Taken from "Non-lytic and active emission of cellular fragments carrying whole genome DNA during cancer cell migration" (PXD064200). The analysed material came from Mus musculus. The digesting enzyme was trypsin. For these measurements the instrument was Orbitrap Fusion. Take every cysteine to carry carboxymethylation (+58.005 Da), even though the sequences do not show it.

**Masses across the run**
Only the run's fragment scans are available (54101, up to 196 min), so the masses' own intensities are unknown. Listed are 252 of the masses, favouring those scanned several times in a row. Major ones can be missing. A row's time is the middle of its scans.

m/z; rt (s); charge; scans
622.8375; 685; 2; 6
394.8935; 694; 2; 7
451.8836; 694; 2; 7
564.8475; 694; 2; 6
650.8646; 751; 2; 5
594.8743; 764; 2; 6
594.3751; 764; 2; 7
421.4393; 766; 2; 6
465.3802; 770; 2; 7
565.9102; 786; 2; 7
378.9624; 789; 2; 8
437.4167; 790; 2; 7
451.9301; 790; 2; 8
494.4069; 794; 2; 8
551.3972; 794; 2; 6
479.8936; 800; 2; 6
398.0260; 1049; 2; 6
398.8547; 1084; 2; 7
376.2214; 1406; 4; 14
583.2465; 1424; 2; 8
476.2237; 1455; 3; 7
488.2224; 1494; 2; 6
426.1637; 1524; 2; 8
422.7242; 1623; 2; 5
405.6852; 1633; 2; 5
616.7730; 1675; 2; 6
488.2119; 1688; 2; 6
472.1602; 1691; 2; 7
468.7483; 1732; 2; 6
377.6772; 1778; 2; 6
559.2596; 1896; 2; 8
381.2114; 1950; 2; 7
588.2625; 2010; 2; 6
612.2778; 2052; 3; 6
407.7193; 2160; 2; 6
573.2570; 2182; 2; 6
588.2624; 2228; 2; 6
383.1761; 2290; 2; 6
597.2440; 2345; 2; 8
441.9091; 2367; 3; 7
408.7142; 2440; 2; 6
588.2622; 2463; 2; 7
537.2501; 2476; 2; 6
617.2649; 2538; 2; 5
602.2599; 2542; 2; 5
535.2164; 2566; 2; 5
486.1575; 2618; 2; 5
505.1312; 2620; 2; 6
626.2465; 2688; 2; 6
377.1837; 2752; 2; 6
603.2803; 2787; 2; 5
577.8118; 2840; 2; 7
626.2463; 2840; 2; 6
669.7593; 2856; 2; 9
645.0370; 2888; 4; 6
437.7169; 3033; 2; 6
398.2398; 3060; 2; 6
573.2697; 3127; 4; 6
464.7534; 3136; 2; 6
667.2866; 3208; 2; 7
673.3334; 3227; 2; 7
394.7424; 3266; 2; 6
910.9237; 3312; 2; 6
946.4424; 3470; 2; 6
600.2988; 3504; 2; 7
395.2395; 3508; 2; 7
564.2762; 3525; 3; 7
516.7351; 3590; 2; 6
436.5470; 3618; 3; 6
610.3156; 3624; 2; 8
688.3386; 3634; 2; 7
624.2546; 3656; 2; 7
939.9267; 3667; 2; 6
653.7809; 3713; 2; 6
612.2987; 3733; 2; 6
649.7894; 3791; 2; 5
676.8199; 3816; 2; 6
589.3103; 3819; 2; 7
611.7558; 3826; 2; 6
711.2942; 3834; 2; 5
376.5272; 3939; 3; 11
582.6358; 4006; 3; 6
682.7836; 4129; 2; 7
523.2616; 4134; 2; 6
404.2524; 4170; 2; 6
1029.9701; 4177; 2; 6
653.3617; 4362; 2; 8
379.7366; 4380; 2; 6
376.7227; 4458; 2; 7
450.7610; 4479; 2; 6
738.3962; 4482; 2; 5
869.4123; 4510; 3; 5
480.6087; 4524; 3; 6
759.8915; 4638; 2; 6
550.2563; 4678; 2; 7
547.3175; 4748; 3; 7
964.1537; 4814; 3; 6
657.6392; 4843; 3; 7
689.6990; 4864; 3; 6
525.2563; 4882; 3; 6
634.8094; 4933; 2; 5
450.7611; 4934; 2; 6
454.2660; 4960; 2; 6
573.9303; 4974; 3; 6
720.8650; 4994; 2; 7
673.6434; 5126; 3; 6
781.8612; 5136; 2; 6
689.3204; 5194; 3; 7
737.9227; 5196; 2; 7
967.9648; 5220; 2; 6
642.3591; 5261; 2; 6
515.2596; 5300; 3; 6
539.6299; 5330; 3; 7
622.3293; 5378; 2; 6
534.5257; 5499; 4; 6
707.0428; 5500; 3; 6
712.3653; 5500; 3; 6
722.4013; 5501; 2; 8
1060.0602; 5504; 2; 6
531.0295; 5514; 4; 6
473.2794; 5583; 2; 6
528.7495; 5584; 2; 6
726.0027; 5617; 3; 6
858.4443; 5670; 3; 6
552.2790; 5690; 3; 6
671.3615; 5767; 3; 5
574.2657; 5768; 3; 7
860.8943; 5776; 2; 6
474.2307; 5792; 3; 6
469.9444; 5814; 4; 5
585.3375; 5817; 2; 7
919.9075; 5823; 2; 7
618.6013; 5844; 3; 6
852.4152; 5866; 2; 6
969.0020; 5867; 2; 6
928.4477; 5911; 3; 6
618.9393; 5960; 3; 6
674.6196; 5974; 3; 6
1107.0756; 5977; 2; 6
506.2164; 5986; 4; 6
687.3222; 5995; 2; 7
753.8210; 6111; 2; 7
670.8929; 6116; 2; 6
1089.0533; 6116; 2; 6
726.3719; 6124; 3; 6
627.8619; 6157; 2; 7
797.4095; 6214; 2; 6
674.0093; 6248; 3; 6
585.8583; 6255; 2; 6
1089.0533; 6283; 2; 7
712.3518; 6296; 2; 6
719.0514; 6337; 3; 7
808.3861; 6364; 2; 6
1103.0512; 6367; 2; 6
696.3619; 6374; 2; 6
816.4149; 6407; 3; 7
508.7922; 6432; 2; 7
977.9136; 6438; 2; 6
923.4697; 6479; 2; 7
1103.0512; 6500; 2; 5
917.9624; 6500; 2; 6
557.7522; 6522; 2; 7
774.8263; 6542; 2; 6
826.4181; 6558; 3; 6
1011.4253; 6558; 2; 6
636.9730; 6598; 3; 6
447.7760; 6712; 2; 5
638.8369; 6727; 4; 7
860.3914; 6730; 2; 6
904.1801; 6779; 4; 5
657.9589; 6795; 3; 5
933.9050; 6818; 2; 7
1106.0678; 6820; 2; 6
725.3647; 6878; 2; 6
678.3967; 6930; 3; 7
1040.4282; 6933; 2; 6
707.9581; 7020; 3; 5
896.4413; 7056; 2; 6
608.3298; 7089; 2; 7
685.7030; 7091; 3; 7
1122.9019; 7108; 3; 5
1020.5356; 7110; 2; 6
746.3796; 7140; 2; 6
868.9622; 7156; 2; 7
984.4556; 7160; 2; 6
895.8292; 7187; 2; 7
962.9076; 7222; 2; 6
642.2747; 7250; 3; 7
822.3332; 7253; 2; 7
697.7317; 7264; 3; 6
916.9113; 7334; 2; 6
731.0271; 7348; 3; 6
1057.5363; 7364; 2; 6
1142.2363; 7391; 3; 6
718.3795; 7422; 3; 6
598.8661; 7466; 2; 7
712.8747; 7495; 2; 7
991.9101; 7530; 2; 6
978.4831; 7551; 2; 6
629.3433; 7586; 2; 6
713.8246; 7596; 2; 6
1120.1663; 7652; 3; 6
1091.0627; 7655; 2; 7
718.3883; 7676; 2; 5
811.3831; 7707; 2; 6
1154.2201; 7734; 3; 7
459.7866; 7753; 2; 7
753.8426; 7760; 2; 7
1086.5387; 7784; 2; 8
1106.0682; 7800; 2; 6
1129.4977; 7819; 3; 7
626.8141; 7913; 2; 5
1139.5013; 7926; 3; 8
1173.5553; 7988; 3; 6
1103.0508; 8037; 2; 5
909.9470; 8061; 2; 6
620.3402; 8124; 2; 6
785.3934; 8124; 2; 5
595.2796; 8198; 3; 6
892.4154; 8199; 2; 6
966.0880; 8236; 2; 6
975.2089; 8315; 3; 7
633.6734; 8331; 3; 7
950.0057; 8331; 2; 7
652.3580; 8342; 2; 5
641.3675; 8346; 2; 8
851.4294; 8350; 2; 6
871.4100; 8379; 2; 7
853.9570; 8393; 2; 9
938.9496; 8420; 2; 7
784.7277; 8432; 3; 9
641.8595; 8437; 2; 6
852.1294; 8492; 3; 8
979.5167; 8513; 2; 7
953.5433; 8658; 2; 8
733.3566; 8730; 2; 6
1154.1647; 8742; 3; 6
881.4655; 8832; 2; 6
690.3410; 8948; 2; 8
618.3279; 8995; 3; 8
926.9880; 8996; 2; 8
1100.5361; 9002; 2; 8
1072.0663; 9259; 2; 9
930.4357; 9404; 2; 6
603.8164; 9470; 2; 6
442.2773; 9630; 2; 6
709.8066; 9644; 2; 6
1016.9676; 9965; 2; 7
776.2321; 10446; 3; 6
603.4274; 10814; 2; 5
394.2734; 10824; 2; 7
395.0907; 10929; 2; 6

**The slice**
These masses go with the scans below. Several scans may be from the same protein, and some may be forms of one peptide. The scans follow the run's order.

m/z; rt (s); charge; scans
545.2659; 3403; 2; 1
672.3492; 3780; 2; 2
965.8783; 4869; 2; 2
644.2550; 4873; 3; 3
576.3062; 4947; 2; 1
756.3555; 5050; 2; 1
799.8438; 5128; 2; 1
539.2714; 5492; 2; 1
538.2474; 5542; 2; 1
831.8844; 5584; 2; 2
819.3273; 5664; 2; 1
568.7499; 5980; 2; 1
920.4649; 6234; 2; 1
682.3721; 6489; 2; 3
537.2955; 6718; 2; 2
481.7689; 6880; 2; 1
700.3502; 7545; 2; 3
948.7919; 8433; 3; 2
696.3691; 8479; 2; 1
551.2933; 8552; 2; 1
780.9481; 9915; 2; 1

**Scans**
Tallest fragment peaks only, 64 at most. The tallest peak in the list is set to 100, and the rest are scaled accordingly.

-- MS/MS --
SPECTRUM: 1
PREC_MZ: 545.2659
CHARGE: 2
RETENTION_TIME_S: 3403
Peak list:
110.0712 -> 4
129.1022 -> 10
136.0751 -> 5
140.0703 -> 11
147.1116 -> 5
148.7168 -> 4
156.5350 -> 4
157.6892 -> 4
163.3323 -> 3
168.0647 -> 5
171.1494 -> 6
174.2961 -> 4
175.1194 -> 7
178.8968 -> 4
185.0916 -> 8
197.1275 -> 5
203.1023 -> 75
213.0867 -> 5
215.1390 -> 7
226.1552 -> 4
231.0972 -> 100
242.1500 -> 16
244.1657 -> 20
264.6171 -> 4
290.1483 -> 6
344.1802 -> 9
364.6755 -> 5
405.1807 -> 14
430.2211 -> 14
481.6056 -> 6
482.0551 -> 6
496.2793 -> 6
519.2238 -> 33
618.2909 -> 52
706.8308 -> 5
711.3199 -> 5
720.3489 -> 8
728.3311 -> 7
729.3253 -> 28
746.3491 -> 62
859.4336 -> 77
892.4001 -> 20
Fragment matches: y1-H2O 129.10 | y1 147.11 | a2 203.10 | b2-H2O 213.09 | y2-H2O 226.16 | b2 231.10 | int IQ 242.15 | y2 244.17 | b3 344.18 | y3 405.18 | y7++ 430.22 | y4 519.22 | y5 618.29 | y6-NH3 729.33 | y6 746.35 | y7 859.43
Proposed peptide: TEIQVNCPK
Assignment confidence: 0.99
Protein: Synaptophysin-like protein 1 (Sypl1, O09117)

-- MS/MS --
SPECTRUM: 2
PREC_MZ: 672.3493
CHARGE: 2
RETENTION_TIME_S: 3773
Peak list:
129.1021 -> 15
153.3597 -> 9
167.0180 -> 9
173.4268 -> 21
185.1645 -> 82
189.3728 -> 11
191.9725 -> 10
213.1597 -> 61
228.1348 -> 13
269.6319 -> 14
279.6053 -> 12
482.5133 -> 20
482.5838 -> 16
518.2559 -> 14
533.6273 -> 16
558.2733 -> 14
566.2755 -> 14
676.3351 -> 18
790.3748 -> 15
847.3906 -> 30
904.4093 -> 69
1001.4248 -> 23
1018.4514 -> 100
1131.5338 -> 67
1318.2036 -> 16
Fragment matches: a2 185.16 | b2 213.16 | int IN 228.13 | y4 518.26 | y11++ 566.28 | y6 676.34 | y7 790.37 | y8 847.39 | y9 904.41 | y10-NH3 1001.42 | y10 1018.45 | y11 1131.53
Proposed peptide: LVINGGNGTVEDR
Assignment confidence: 0.99
Protein: CD44 antigen (Cd44, P15379)

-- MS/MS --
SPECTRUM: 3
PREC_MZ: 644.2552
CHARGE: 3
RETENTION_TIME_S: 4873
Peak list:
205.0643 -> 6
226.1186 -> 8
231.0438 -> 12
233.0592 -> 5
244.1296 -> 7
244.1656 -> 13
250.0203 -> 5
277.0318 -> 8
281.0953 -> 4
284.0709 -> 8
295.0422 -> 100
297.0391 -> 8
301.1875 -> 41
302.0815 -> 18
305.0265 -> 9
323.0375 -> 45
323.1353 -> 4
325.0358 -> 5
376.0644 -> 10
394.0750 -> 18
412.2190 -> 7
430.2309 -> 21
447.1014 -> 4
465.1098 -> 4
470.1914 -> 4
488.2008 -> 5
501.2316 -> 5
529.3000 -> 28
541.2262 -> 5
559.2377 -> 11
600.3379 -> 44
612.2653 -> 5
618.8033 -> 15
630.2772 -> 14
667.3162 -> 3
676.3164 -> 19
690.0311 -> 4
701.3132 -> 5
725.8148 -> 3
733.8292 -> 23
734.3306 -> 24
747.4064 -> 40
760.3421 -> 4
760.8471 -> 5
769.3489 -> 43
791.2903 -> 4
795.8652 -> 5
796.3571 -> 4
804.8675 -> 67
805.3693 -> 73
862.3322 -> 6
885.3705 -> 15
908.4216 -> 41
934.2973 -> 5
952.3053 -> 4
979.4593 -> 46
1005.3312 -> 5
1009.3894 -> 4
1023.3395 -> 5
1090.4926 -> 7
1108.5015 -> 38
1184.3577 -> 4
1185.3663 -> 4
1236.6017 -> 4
Fragment matches: int CA-CO 205.06 | int CA 233.06 | int DK 244.13 | y2 244.17 | a2 295.04 | y3 301.19 | b2-H2O 305.03 | b2 323.04 | b3-H2O 376.06 | b3 394.08 | y4-H2O 412.22 | y4 430.23 | b4-H2O 447.10 | b4 465.11 | int DDKE 488.20 | y5 529.30 | y6 600.34 | y11++ 618.80 | y12-H2O++ 667.32 | y12++ 676.32 | y13++ 733.83 | y13++ M+1 734.33 | y7 747.41 | y14-H2O++ 760.34 | y14-H2O++ M+1 760.85 | y14++ 769.35 | y15-H2O++ 795.87 | y15-NH3++ 796.36 | y15++ 804.87 | y15++ M+1 805.37 | y16++ 885.37 | y8 908.42 | b8-H2O 934.30 | b8 952.31 | y9 979.46 | b9-H2O 1005.33 | b9 1023.34 | y10-H2O 1090.49 | y10 1108.50 | b10 1184.36 | b10 M+1 1185.37 | y11 1236.60
Proposed peptide: CCAADDKEACFAVEGPK
Assignment confidence: 0.99
Protein: Albumin (ALB, P02769, Bos taurus), a common contaminant

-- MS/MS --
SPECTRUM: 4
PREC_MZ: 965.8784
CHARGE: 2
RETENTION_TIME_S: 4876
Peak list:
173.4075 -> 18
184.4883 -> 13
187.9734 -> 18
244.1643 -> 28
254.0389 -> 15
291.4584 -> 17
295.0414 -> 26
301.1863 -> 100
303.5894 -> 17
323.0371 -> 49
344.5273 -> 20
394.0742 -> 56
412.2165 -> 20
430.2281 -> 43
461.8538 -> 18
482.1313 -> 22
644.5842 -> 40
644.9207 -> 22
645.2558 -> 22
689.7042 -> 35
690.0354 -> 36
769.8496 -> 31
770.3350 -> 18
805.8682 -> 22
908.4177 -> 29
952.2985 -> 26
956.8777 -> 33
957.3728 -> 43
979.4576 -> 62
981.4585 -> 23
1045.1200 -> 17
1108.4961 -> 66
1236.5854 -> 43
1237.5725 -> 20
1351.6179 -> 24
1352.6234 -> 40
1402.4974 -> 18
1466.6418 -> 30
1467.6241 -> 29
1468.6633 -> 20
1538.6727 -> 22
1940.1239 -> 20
The same neutral mass as scan 3, in a different charge state and at about the same time. Shared peaks include scan 3's b8, y2, y3, y4, y8, y9, y10 and y11.
Fragment matches: y2 244.16 | a2 295.04 | y3 301.19 | b2 323.04 | b3 394.07 | y4-H2O 412.22 | y4 430.23 | y8 908.42 | b8 952.30 | parent-H2O++ 956.88 | parent-NH3++ 957.37 | y9 979.46 | y10 1108.50 | y11 1236.59 | y12 1351.62 | y13 1466.64
Proposed peptide: CCAADDKEACFAVEGPK
Assignment confidence: 0.99
Protein: Albumin (ALB, P02769, Bos taurus), a common contaminant

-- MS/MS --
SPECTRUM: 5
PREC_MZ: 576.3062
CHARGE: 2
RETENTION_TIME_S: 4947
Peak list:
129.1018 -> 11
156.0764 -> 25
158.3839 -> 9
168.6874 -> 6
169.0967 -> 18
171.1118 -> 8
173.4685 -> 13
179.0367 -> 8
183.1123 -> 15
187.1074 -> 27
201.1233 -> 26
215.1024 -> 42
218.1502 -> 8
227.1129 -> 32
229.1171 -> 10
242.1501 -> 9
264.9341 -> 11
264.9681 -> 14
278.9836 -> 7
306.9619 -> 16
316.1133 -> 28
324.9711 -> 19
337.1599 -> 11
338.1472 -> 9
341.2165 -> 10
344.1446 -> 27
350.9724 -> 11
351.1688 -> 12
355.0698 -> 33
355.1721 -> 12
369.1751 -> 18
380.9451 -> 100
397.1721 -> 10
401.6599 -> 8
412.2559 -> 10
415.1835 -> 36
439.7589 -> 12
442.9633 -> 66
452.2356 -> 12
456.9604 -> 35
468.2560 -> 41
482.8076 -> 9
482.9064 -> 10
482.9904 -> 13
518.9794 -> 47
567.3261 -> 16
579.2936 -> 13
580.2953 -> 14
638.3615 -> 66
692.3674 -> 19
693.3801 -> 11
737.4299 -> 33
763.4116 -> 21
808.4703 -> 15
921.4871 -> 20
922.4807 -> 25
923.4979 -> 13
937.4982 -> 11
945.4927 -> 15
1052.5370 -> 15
Fragment matches: a2 187.11 | b2 215.10 | b3 344.14 | b4-H2O 397.17 | b4 415.18 | y6 737.43 | y7 808.47 | y9 1052.54
Proposed peptide: VDEAYSIAKR
Assignment confidence: 0.90
Protein: Rotatin (Rttn, Q8R4Y8)

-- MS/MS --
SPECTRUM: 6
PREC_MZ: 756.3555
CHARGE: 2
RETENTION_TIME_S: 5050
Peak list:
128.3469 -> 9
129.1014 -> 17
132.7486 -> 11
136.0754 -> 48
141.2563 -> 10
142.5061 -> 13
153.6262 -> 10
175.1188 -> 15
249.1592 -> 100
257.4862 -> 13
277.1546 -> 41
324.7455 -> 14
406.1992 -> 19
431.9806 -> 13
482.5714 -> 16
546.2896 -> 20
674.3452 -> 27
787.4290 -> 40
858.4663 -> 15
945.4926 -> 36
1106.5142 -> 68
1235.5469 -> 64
Fragment matches: y1-H2O 129.10 | imm. Y 136.08 | a2 249.16 | b2 277.15 | b3 406.20 | y5 546.29 | y6 674.35 | y7 787.43 | y8 858.47 | y9 945.49 | y10 1106.51 | y11 1235.55
Proposed peptide: YLECSALQQDGVK
Assignment confidence: 0.99
Protein: Rho-related GTP-binding protein RhoG (Rhog, P84096)

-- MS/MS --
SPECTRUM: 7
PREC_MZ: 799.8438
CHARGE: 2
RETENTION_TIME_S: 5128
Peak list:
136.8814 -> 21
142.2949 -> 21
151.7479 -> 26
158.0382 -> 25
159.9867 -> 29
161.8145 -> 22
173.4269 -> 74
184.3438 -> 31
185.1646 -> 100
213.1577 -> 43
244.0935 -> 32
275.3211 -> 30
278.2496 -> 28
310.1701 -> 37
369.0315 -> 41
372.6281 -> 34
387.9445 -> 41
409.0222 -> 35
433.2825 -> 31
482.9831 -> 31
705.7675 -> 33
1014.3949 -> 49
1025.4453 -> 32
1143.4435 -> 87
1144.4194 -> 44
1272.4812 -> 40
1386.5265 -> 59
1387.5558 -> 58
Fragment matches: a2 185.16 | b2 213.16 | y2 310.17 | y7 1014.39 | y8 1143.44 | y9 1272.48 | y10 1386.53
Proposed peptide: VLNEECDQNWYK
Assignment confidence: 0.90
Protein: Growth factor receptor-bound protein 2 (Grb2, Q60631)

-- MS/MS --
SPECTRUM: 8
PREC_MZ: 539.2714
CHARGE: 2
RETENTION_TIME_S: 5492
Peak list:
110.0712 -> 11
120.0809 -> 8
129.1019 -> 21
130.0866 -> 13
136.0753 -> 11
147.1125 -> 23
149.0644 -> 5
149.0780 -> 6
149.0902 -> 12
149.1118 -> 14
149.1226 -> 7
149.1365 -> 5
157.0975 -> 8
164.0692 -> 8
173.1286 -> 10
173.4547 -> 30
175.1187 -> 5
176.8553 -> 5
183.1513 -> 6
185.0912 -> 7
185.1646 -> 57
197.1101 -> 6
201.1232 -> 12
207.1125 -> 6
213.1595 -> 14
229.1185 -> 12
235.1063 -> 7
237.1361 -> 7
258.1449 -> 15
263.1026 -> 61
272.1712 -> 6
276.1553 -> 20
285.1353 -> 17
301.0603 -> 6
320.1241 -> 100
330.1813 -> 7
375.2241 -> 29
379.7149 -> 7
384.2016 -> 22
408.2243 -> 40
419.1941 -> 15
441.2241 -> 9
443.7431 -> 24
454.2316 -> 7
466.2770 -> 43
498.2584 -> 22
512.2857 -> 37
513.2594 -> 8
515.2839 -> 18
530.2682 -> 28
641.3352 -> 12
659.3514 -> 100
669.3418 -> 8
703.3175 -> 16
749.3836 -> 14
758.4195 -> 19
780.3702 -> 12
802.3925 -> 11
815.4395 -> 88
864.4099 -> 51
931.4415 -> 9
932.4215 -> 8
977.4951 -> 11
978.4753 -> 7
Fragment matches: imm. H 110.07 | imm. F 120.08 | y1-H2O 129.10 | y1-NH3 130.09 | imm. Y 136.08 | y1 147.11 | int GV 157.10 | a1 164.07 | int VE-CO 201.12 | int VE 229.12 | a2 235.11 | int HV 237.14 | y2-H2O 258.14 | b2 263.10 | y2 276.16 | int FH 285.14 | b3 320.12 | y5++ 330.18 | y3 375.22 | y6++ 379.71 | int VFH 384.20 | y7++ 408.22 | b4 419.19 | int GVFH 441.22 | y8++ 443.74 | y4 512.29 | parent-H2O++ 530.27 | y5-H2O 641.34 | y5 659.35 | b6 703.32 | y6 758.42 | b7 802.39 | y7 815.44 | b8 931.44
Proposed peptide: [Formyl]-YAGVFHVEK
Assignment confidence: 0.90
Protein: CD44 antigen (Cd44, P15379)

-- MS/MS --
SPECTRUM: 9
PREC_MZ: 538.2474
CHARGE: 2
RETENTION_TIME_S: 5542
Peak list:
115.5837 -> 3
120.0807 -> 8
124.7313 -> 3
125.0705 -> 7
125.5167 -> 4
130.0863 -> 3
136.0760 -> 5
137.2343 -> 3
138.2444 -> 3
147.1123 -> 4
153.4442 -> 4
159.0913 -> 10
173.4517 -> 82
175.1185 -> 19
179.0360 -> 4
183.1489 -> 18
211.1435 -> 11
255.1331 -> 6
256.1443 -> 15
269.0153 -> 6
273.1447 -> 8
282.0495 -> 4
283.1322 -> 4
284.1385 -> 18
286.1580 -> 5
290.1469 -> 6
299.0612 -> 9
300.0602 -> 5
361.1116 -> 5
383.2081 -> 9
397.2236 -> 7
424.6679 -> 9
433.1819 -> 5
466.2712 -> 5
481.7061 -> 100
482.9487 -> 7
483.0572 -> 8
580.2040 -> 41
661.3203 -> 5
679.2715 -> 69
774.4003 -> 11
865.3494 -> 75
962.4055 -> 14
Fragment matches: imm. W 159.09 | y1 175.12 | a2 183.15 | b2 211.14 | int PW-CO 256.14 | int PW 284.14 | int WV 286.16 | y2 290.15 | int PWV 383.21 | b3 397.22 | y6-NH3++ 424.67 | y6++ 433.18 | y7++ 481.71 | y4 580.20 | y5 679.27 | y6 865.35 | y7 962.41
Proposed peptide: LPWVCEDR
Assignment confidence: 0.99
Protein: Serine incorporator 2 (Serinc2, Q8K0E7)

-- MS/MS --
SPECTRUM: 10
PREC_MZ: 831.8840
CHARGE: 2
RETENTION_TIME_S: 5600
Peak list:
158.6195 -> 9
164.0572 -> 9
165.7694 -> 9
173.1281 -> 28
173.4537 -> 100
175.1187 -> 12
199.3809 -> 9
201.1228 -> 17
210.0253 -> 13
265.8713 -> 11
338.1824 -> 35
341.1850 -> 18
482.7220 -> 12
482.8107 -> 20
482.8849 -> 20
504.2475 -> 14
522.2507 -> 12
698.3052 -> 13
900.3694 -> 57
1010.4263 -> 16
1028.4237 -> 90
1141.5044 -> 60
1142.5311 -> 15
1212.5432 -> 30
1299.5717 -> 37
Fragment matches: a2 173.13 | y1 175.12 | b2 201.12 | y2 338.18 | b5-H2O 504.25 | b5 522.25 | y6 698.31 | y8 900.37 | y9-H2O 1010.43 | y9 1028.42 | y10 1141.50 | y11 1212.54 | y12 1299.57
Proposed peptide: SLYSAIQSDTSGDYR
Assignment confidence: 0.99
Protein: Annexin A3 (Anxa3, O35639)

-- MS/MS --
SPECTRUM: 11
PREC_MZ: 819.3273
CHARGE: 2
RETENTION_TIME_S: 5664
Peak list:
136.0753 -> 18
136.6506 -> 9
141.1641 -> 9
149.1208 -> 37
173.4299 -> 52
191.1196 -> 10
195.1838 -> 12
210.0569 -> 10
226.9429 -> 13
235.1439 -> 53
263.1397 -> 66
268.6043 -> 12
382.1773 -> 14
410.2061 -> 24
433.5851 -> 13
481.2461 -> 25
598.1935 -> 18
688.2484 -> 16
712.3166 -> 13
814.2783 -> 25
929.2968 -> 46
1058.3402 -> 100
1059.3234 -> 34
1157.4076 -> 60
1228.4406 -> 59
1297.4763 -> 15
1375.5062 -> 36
Fragment matches: imm. Y 136.08 | a2 235.14 | b2 263.14 | int YFA 382.18 | b3 410.21 | b4 481.25 | y4 598.19 | y11++ 688.25 | y6 814.28 | y7 929.30 | y8 1058.34 | y9 1157.41 | y10 1228.44 | y11 1375.51
Proposed peptide: VYFAVEDTDCCTR
Assignment confidence: 0.99
Protein: Phospholipid scramblase 1 (Plscr1, Q9JJ00)

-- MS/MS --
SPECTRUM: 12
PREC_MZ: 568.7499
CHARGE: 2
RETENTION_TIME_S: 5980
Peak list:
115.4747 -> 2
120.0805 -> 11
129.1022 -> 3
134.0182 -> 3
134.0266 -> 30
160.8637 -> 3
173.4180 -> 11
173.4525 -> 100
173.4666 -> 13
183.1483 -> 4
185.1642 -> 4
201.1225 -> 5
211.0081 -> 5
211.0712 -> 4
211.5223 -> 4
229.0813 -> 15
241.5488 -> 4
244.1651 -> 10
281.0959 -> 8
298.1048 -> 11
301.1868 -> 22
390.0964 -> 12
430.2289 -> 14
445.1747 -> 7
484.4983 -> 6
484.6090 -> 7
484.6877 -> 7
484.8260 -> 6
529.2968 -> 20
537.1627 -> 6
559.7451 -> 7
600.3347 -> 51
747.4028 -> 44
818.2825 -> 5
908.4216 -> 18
Relative to scan 4, the neutral mass is about 794.26 Da lighter. The peaks in common include scan 4's y2, y3, y4 and y8.
Fragment matches: imm. F 120.08 | y1-H2O 129.10 | b2-H2O 211.07 | b2 229.08 | y2 244.17 | y3 301.19 | b3 390.10 | y4 430.23 | y5 529.30 | b4 537.16 | parent-H2O++ 559.75 | y6 600.33 | y7 747.40 | y8 908.42
Proposed peptide: [Formyl]-EACFAVEGPK
Assignment confidence: 0.85
Protein: Albumin (ALB, P02769, Bos taurus), a common contaminant

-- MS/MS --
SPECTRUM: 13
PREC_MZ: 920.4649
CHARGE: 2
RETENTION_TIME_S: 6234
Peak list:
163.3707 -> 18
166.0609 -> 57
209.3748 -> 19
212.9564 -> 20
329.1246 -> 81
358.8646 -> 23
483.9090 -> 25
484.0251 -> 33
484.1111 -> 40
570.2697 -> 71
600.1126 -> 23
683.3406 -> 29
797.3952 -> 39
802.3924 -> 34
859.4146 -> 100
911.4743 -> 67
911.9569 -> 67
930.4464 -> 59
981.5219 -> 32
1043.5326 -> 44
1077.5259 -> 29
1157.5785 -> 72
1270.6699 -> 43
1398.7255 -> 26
Fragment matches: b1 166.06 | b2 329.12 | b4 570.27 | b5 683.34 | b6 797.40 | y7 802.39 | y8 859.41 | parent-H2O++ 911.47 | parent-NH3++ 911.96 | y9 930.45 | b8 981.52 | y10 1043.53 | y11 1157.58 | y12 1270.67 | y13 1398.73
Proposed peptide: [Formyl]-HYLQLNLAGPAEQETK
Assignment confidence: 0.90
Protein: Equilibrative nucleoside transporter 1 (Slc29a1, Q9JIM1)

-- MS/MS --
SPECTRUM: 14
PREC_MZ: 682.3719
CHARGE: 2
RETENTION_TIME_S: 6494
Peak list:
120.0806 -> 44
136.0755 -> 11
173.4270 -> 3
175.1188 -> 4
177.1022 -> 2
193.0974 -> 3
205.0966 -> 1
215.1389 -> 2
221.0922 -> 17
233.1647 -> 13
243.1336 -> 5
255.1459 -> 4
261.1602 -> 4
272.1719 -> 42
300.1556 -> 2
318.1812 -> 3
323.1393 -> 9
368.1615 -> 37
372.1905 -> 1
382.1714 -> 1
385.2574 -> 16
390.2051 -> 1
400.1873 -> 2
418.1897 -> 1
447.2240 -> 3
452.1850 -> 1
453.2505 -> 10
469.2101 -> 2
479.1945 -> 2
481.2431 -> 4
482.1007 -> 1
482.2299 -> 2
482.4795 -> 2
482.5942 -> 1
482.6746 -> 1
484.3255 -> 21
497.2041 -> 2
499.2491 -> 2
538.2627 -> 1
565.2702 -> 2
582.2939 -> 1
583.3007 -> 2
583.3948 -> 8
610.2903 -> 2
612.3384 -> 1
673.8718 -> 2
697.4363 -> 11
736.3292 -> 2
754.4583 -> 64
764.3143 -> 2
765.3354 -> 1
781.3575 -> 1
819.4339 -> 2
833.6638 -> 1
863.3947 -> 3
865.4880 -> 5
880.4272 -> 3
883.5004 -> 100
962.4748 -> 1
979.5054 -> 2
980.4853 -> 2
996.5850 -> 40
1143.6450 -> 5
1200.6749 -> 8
Fragment matches: imm. F 120.08 | imm. Y 136.08 | y1 175.12 | int GF-CO 177.10 | a2 193.10 | int GF 205.10 | int IE-CO 215.14 | b2 221.09 | int FI-CO 233.16 | int IE 243.13 | y2-NH3 255.15 | int FI 261.16 | y2 272.17 | int IEG 300.16 | int GFI 318.18 | b3 368.16 | int FIE-H2O 372.19 | y3 385.26 | int FIE 390.21 | int GFIE 447.22 | a4 453.25 | b4 481.24 | y4 484.33 | a5 582.29 | y5 583.39 | b5 610.29 | y6 697.44 | y7 754.46 | b7 781.36 | b8-NH3 863.39 | y8-H2O 865.49 | b8 880.43 | y8 883.50 | y9 996.59 | y10 1143.65 | y11 1200.67
Proposed peptide: YGFIEGNVVIPR
Assignment confidence: 0.99
Protein: CD44 antigen (Cd44, P15379)

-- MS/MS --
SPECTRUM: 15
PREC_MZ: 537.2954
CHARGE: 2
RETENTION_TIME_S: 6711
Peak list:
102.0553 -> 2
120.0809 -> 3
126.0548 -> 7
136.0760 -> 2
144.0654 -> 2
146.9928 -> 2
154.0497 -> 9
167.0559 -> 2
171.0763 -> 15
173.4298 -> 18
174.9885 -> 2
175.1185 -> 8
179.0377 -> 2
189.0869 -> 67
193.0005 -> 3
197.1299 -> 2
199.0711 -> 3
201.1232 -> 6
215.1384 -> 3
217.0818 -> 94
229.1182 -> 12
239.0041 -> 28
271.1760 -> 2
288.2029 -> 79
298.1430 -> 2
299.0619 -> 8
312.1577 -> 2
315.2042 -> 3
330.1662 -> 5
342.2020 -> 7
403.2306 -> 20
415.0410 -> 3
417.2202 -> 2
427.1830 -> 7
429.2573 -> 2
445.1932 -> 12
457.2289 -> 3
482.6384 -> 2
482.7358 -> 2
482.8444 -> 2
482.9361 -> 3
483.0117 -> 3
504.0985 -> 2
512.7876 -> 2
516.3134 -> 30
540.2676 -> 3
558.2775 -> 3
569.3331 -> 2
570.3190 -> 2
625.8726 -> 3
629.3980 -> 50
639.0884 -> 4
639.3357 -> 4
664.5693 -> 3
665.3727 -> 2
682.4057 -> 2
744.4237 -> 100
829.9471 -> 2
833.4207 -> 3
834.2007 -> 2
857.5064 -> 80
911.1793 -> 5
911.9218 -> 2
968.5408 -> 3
Fragment matches: imm. E 102.06 | y1 175.12 | a2 189.09 | b2-H2O 199.07 | int LD-CO 201.12 | b2 217.08 | int LD 229.12 | y2-NH3 271.18 | y2 288.20 | b3-H2O 312.16 | y5++ 315.20 | b3 330.17 | int LDL 342.20 | y3 403.23 | b4-H2O 427.18 | y7++ 429.26 | b4 445.19 | int DLLD 457.23 | y4 516.31 | b5-H2O 540.27 | b5 558.28 | y5 629.40 | y6 744.42 | y7 857.51 | y8-H2O 968.54
Proposed peptide: SELDLLDIR
Assignment confidence: 0.50
Other possibilities: SEIDLLDIR (0.50)
Mass alone cannot separate the I and L versions.
Protein: Annexin A3 (Anxa3, O35639) (or a close relative)

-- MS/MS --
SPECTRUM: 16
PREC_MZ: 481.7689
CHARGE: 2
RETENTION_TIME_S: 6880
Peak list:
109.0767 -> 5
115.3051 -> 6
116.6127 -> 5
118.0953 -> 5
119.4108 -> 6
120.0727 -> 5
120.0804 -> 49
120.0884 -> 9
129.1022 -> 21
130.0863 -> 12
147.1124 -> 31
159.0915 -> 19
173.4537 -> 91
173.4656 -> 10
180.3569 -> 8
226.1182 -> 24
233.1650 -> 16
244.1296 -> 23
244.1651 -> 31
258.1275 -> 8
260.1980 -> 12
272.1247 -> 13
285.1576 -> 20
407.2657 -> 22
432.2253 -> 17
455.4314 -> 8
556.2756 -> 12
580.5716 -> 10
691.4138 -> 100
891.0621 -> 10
Fragment matches: imm. F 120.08 | y1-H2O 129.10 | y1-NH3 130.09 | y1 147.11 | a2 244.13 | y2 260.20 | b2 272.12 | int GNI 285.16 | y3 407.27 | int GNIF 432.23 | b5 556.28 | y6 691.41
Proposed peptide: [Acetyl]-QTGNIFLK
Assignment confidence: 0.95
Protein: Phospholipid-transporting ATPase ABCA3 (Abca3, Q8R420)

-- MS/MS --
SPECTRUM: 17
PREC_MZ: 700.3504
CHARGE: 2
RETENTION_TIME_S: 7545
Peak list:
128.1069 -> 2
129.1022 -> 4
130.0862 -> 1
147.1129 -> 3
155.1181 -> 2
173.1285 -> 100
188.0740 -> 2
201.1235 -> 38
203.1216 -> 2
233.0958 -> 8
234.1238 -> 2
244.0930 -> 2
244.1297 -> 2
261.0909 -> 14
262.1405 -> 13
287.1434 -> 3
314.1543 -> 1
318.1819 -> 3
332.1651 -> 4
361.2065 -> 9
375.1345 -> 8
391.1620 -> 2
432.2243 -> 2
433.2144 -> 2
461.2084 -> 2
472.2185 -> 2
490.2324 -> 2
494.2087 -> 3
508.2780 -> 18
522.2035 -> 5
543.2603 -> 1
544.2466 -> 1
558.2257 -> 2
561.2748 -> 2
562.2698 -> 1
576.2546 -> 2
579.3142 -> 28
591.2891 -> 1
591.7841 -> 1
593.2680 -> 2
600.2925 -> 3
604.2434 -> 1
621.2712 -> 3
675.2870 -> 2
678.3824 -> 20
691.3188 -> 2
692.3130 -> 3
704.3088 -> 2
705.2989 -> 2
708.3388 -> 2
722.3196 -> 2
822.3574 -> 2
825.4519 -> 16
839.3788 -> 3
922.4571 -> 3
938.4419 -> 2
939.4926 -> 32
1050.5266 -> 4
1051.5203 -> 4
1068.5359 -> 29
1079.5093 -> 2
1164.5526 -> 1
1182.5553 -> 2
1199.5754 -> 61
Fragment matches: y1-H2O 129.10 | y1-NH3 130.09 | y1 147.11 | a2 173.13 | b2 201.12 | int ME-CO 233.10 | int EN 244.09 | y2-H2O 244.13 | int ME 261.09 | y2 262.14 | b3-H2O 314.15 | int FVA 318.18 | b3 332.17 | y3 361.21 | int MEN 375.13 | int ENF 391.16 | int NFVA 432.22 | a4 433.21 | b4 461.21 | int ENFV 490.23 | y4 508.28 | int MENF 522.20 | b5-NH3 558.23 | y5 579.31 | y10-H2O++ 591.29 | y10-NH3++ 591.78 | y10++ 600.29 | y6 678.38 | b6-H2O 704.31 | b6-NH3 705.30 | b6 722.32 | y7 825.45 | y8-NH3 922.46 | y8 939.49 | y9-H2O 1050.53 | y9-NH3 1051.52 | y9 1068.54 | y10-NH3 1182.56 | y10 1199.58
Proposed peptide: TVMENFVAFVDK
Assignment confidence: 0.99
Protein: Albumin (ALB, P02769, Bos taurus), a common contaminant

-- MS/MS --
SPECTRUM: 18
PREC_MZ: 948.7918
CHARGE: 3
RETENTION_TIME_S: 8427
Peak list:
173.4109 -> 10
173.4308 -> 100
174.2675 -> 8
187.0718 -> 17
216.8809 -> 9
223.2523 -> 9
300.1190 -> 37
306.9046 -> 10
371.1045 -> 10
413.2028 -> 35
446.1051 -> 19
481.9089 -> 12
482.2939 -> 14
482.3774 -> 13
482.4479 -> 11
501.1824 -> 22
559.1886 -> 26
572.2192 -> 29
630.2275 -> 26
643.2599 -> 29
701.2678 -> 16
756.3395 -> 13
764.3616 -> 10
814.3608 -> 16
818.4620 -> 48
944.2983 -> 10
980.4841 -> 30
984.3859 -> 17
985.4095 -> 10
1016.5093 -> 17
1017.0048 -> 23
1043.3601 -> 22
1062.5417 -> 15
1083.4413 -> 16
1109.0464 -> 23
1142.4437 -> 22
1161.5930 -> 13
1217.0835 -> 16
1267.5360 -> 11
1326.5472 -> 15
Fragment matches: b3 300.12 | b4 413.20 | b7 814.36 | y7 818.46 | y17++ 980.48 | y9 1062.54 | y19++ 1109.05 | y10 1161.59
Proposed peptide: [Acetyl]-AADISQWAGPLCLQEVDEPPQHALR
Assignment confidence: 0.90
Protein: Phosphatidylethanolamine-binding protein 1 (Pebp1, P70296)

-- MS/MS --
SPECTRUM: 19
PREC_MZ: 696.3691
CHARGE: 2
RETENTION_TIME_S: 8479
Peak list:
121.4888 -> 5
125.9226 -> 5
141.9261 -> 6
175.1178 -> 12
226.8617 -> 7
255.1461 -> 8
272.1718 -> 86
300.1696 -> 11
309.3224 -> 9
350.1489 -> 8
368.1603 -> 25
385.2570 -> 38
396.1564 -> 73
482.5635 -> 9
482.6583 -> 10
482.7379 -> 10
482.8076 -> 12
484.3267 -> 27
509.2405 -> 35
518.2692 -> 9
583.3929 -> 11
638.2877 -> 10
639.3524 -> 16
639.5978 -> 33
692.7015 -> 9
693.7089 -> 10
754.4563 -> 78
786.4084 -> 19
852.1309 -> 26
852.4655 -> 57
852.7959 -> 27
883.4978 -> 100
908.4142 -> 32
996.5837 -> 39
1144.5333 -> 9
Against scan 14, this peptide measures about 27.99 Da heavier. Recurring here: scan 14's y1, y2, y3, y4, y5, y7, y8 and y9. Moved by the same mass: that scan's b3 to 396.16, b4 to 509.24, b5 to 638.29, b8 to 908.41.
Fragment matches: y1 175.12 | y2-NH3 255.15 | y2 272.17 | a3 368.16 | y3 385.26 | b3 396.16 | y4 484.33 | b4 509.24 | y5 583.39 | b5 638.29 | y7 754.46 | y8 883.50 | b8 908.41 | y9 996.58
Proposed peptide: [Formyl]-YGFIEGNVVIPR
Assignment confidence: 0.90
Protein: CD44 antigen (Cd44, P15379)

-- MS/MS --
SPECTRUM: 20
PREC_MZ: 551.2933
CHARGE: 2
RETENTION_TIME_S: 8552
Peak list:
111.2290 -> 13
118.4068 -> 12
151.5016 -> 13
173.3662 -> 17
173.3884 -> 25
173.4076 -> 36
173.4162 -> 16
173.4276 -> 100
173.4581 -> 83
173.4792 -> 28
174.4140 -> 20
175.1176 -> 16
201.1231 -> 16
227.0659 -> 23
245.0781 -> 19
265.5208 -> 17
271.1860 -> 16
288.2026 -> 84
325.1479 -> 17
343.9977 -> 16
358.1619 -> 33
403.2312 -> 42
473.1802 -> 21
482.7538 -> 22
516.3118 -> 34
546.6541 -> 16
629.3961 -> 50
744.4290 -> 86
Fragment matches: y1 175.12 | b2-H2O 227.07 | b2 245.08 | y2 288.20 | b3 358.16 | y3 403.23 | b4 473.18 | y4 516.31 | y5 629.40 | y6 744.43
Proposed peptide: [Formyl]-SEIDLLDIR
Assignment confidence: 0.90
Protein: Annexin A3 (Anxa3, O35639) (or a close relative)

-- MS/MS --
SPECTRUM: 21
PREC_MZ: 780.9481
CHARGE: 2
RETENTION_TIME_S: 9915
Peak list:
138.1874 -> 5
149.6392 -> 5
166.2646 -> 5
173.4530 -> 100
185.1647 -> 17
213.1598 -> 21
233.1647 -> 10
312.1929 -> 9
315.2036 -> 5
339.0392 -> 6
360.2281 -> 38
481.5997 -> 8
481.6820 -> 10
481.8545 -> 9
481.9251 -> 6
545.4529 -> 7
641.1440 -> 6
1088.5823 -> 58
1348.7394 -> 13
Fragment matches: a2 185.16 | b2 213.16 | b3 360.23 | y9 1088.58 | y11 1348.74
Proposed peptide: IVFIPLLMLCNVK
Assignment confidence: 0.90
Protein: Equilibrative nucleoside transporter 1 (Slc29a1, Q9JIM1)

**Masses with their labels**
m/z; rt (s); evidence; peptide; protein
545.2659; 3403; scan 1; TEIQVNCPK; Sypl1
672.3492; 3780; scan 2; LVINGGNGTVEDR; Cd44
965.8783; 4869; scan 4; CCAADDKEACFAVEGPK; ALB of Bos taurus, a contaminant
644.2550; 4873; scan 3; CCAADDKEACFAVEGPK; ALB of Bos taurus, a contaminant
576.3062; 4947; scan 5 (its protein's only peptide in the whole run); VDEAYSIAKR; Rttn (rests on one peptide)
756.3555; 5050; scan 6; YLECSALQQDGVK; Rhog
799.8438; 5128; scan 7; VLNEECDQNWYK; Grb2
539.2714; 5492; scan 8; [Formyl]-YAGVFHVEK; Cd44
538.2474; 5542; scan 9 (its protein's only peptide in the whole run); LPWVCEDR; Serinc2 (rests on one peptide)
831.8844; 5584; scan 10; SLYSAIQSDTSGDYR; Anxa3
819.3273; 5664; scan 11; VYFAVEDTDCCTR; Plscr1
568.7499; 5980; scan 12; [Formyl]-EACFAVEGPK; ALB of Bos taurus, a contaminant
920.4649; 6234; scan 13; [Formyl]-HYLQLNLAGPAEQETK; Slc29a1
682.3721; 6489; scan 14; YGFIEGNVVIPR; Cd44
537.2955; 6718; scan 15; SELDLLDIR (I or L uncertain); Anxa3 (or a close relative)
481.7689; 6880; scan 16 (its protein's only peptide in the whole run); [Acetyl]-QTGNIFLK; Abca3 (rests on one peptide)
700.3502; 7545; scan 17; TVMENFVAFVDK; ALB of Bos taurus, a contaminant
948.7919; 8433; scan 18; [Acetyl]-AADISQWAGPLCLQEVDEPPQHALR; Pebp1
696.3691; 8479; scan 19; [Formyl]-YGFIEGNVVIPR; Cd44
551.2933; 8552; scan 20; [Formyl]-SEIDLLDIR; Anxa3 (or a close relative)
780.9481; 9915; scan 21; IVFIPLLMLCNVK; Slc29a1

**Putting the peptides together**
- Scans 2, 8, 14 and 19: 3 peptides of CD44 antigen (Cd44, P15379). These scans cover residues 32-40, 81-92 and 718-730 of its 778 residues.
- Scans 3, 4, 12 and 17: 3 peptides of Albumin (ALB, P02769, Bos taurus), a common contaminant. These scans cover residues 569-597 of its 607 residues.
- Scans 10, 15 and 20: 3 peptides of Annexin A3 (Anxa3, O35639). These scans cover residues 280-288 and 298-312 of its 323 residues. 2 of the peptides could also come from a close relative.
- Scans 13 and 21: 2 peptides of Equilibrative nucleoside transporter 1 (Slc29a1, Q9JIM1). These scans cover residues 234-249 and 369-381 of its 460 residues.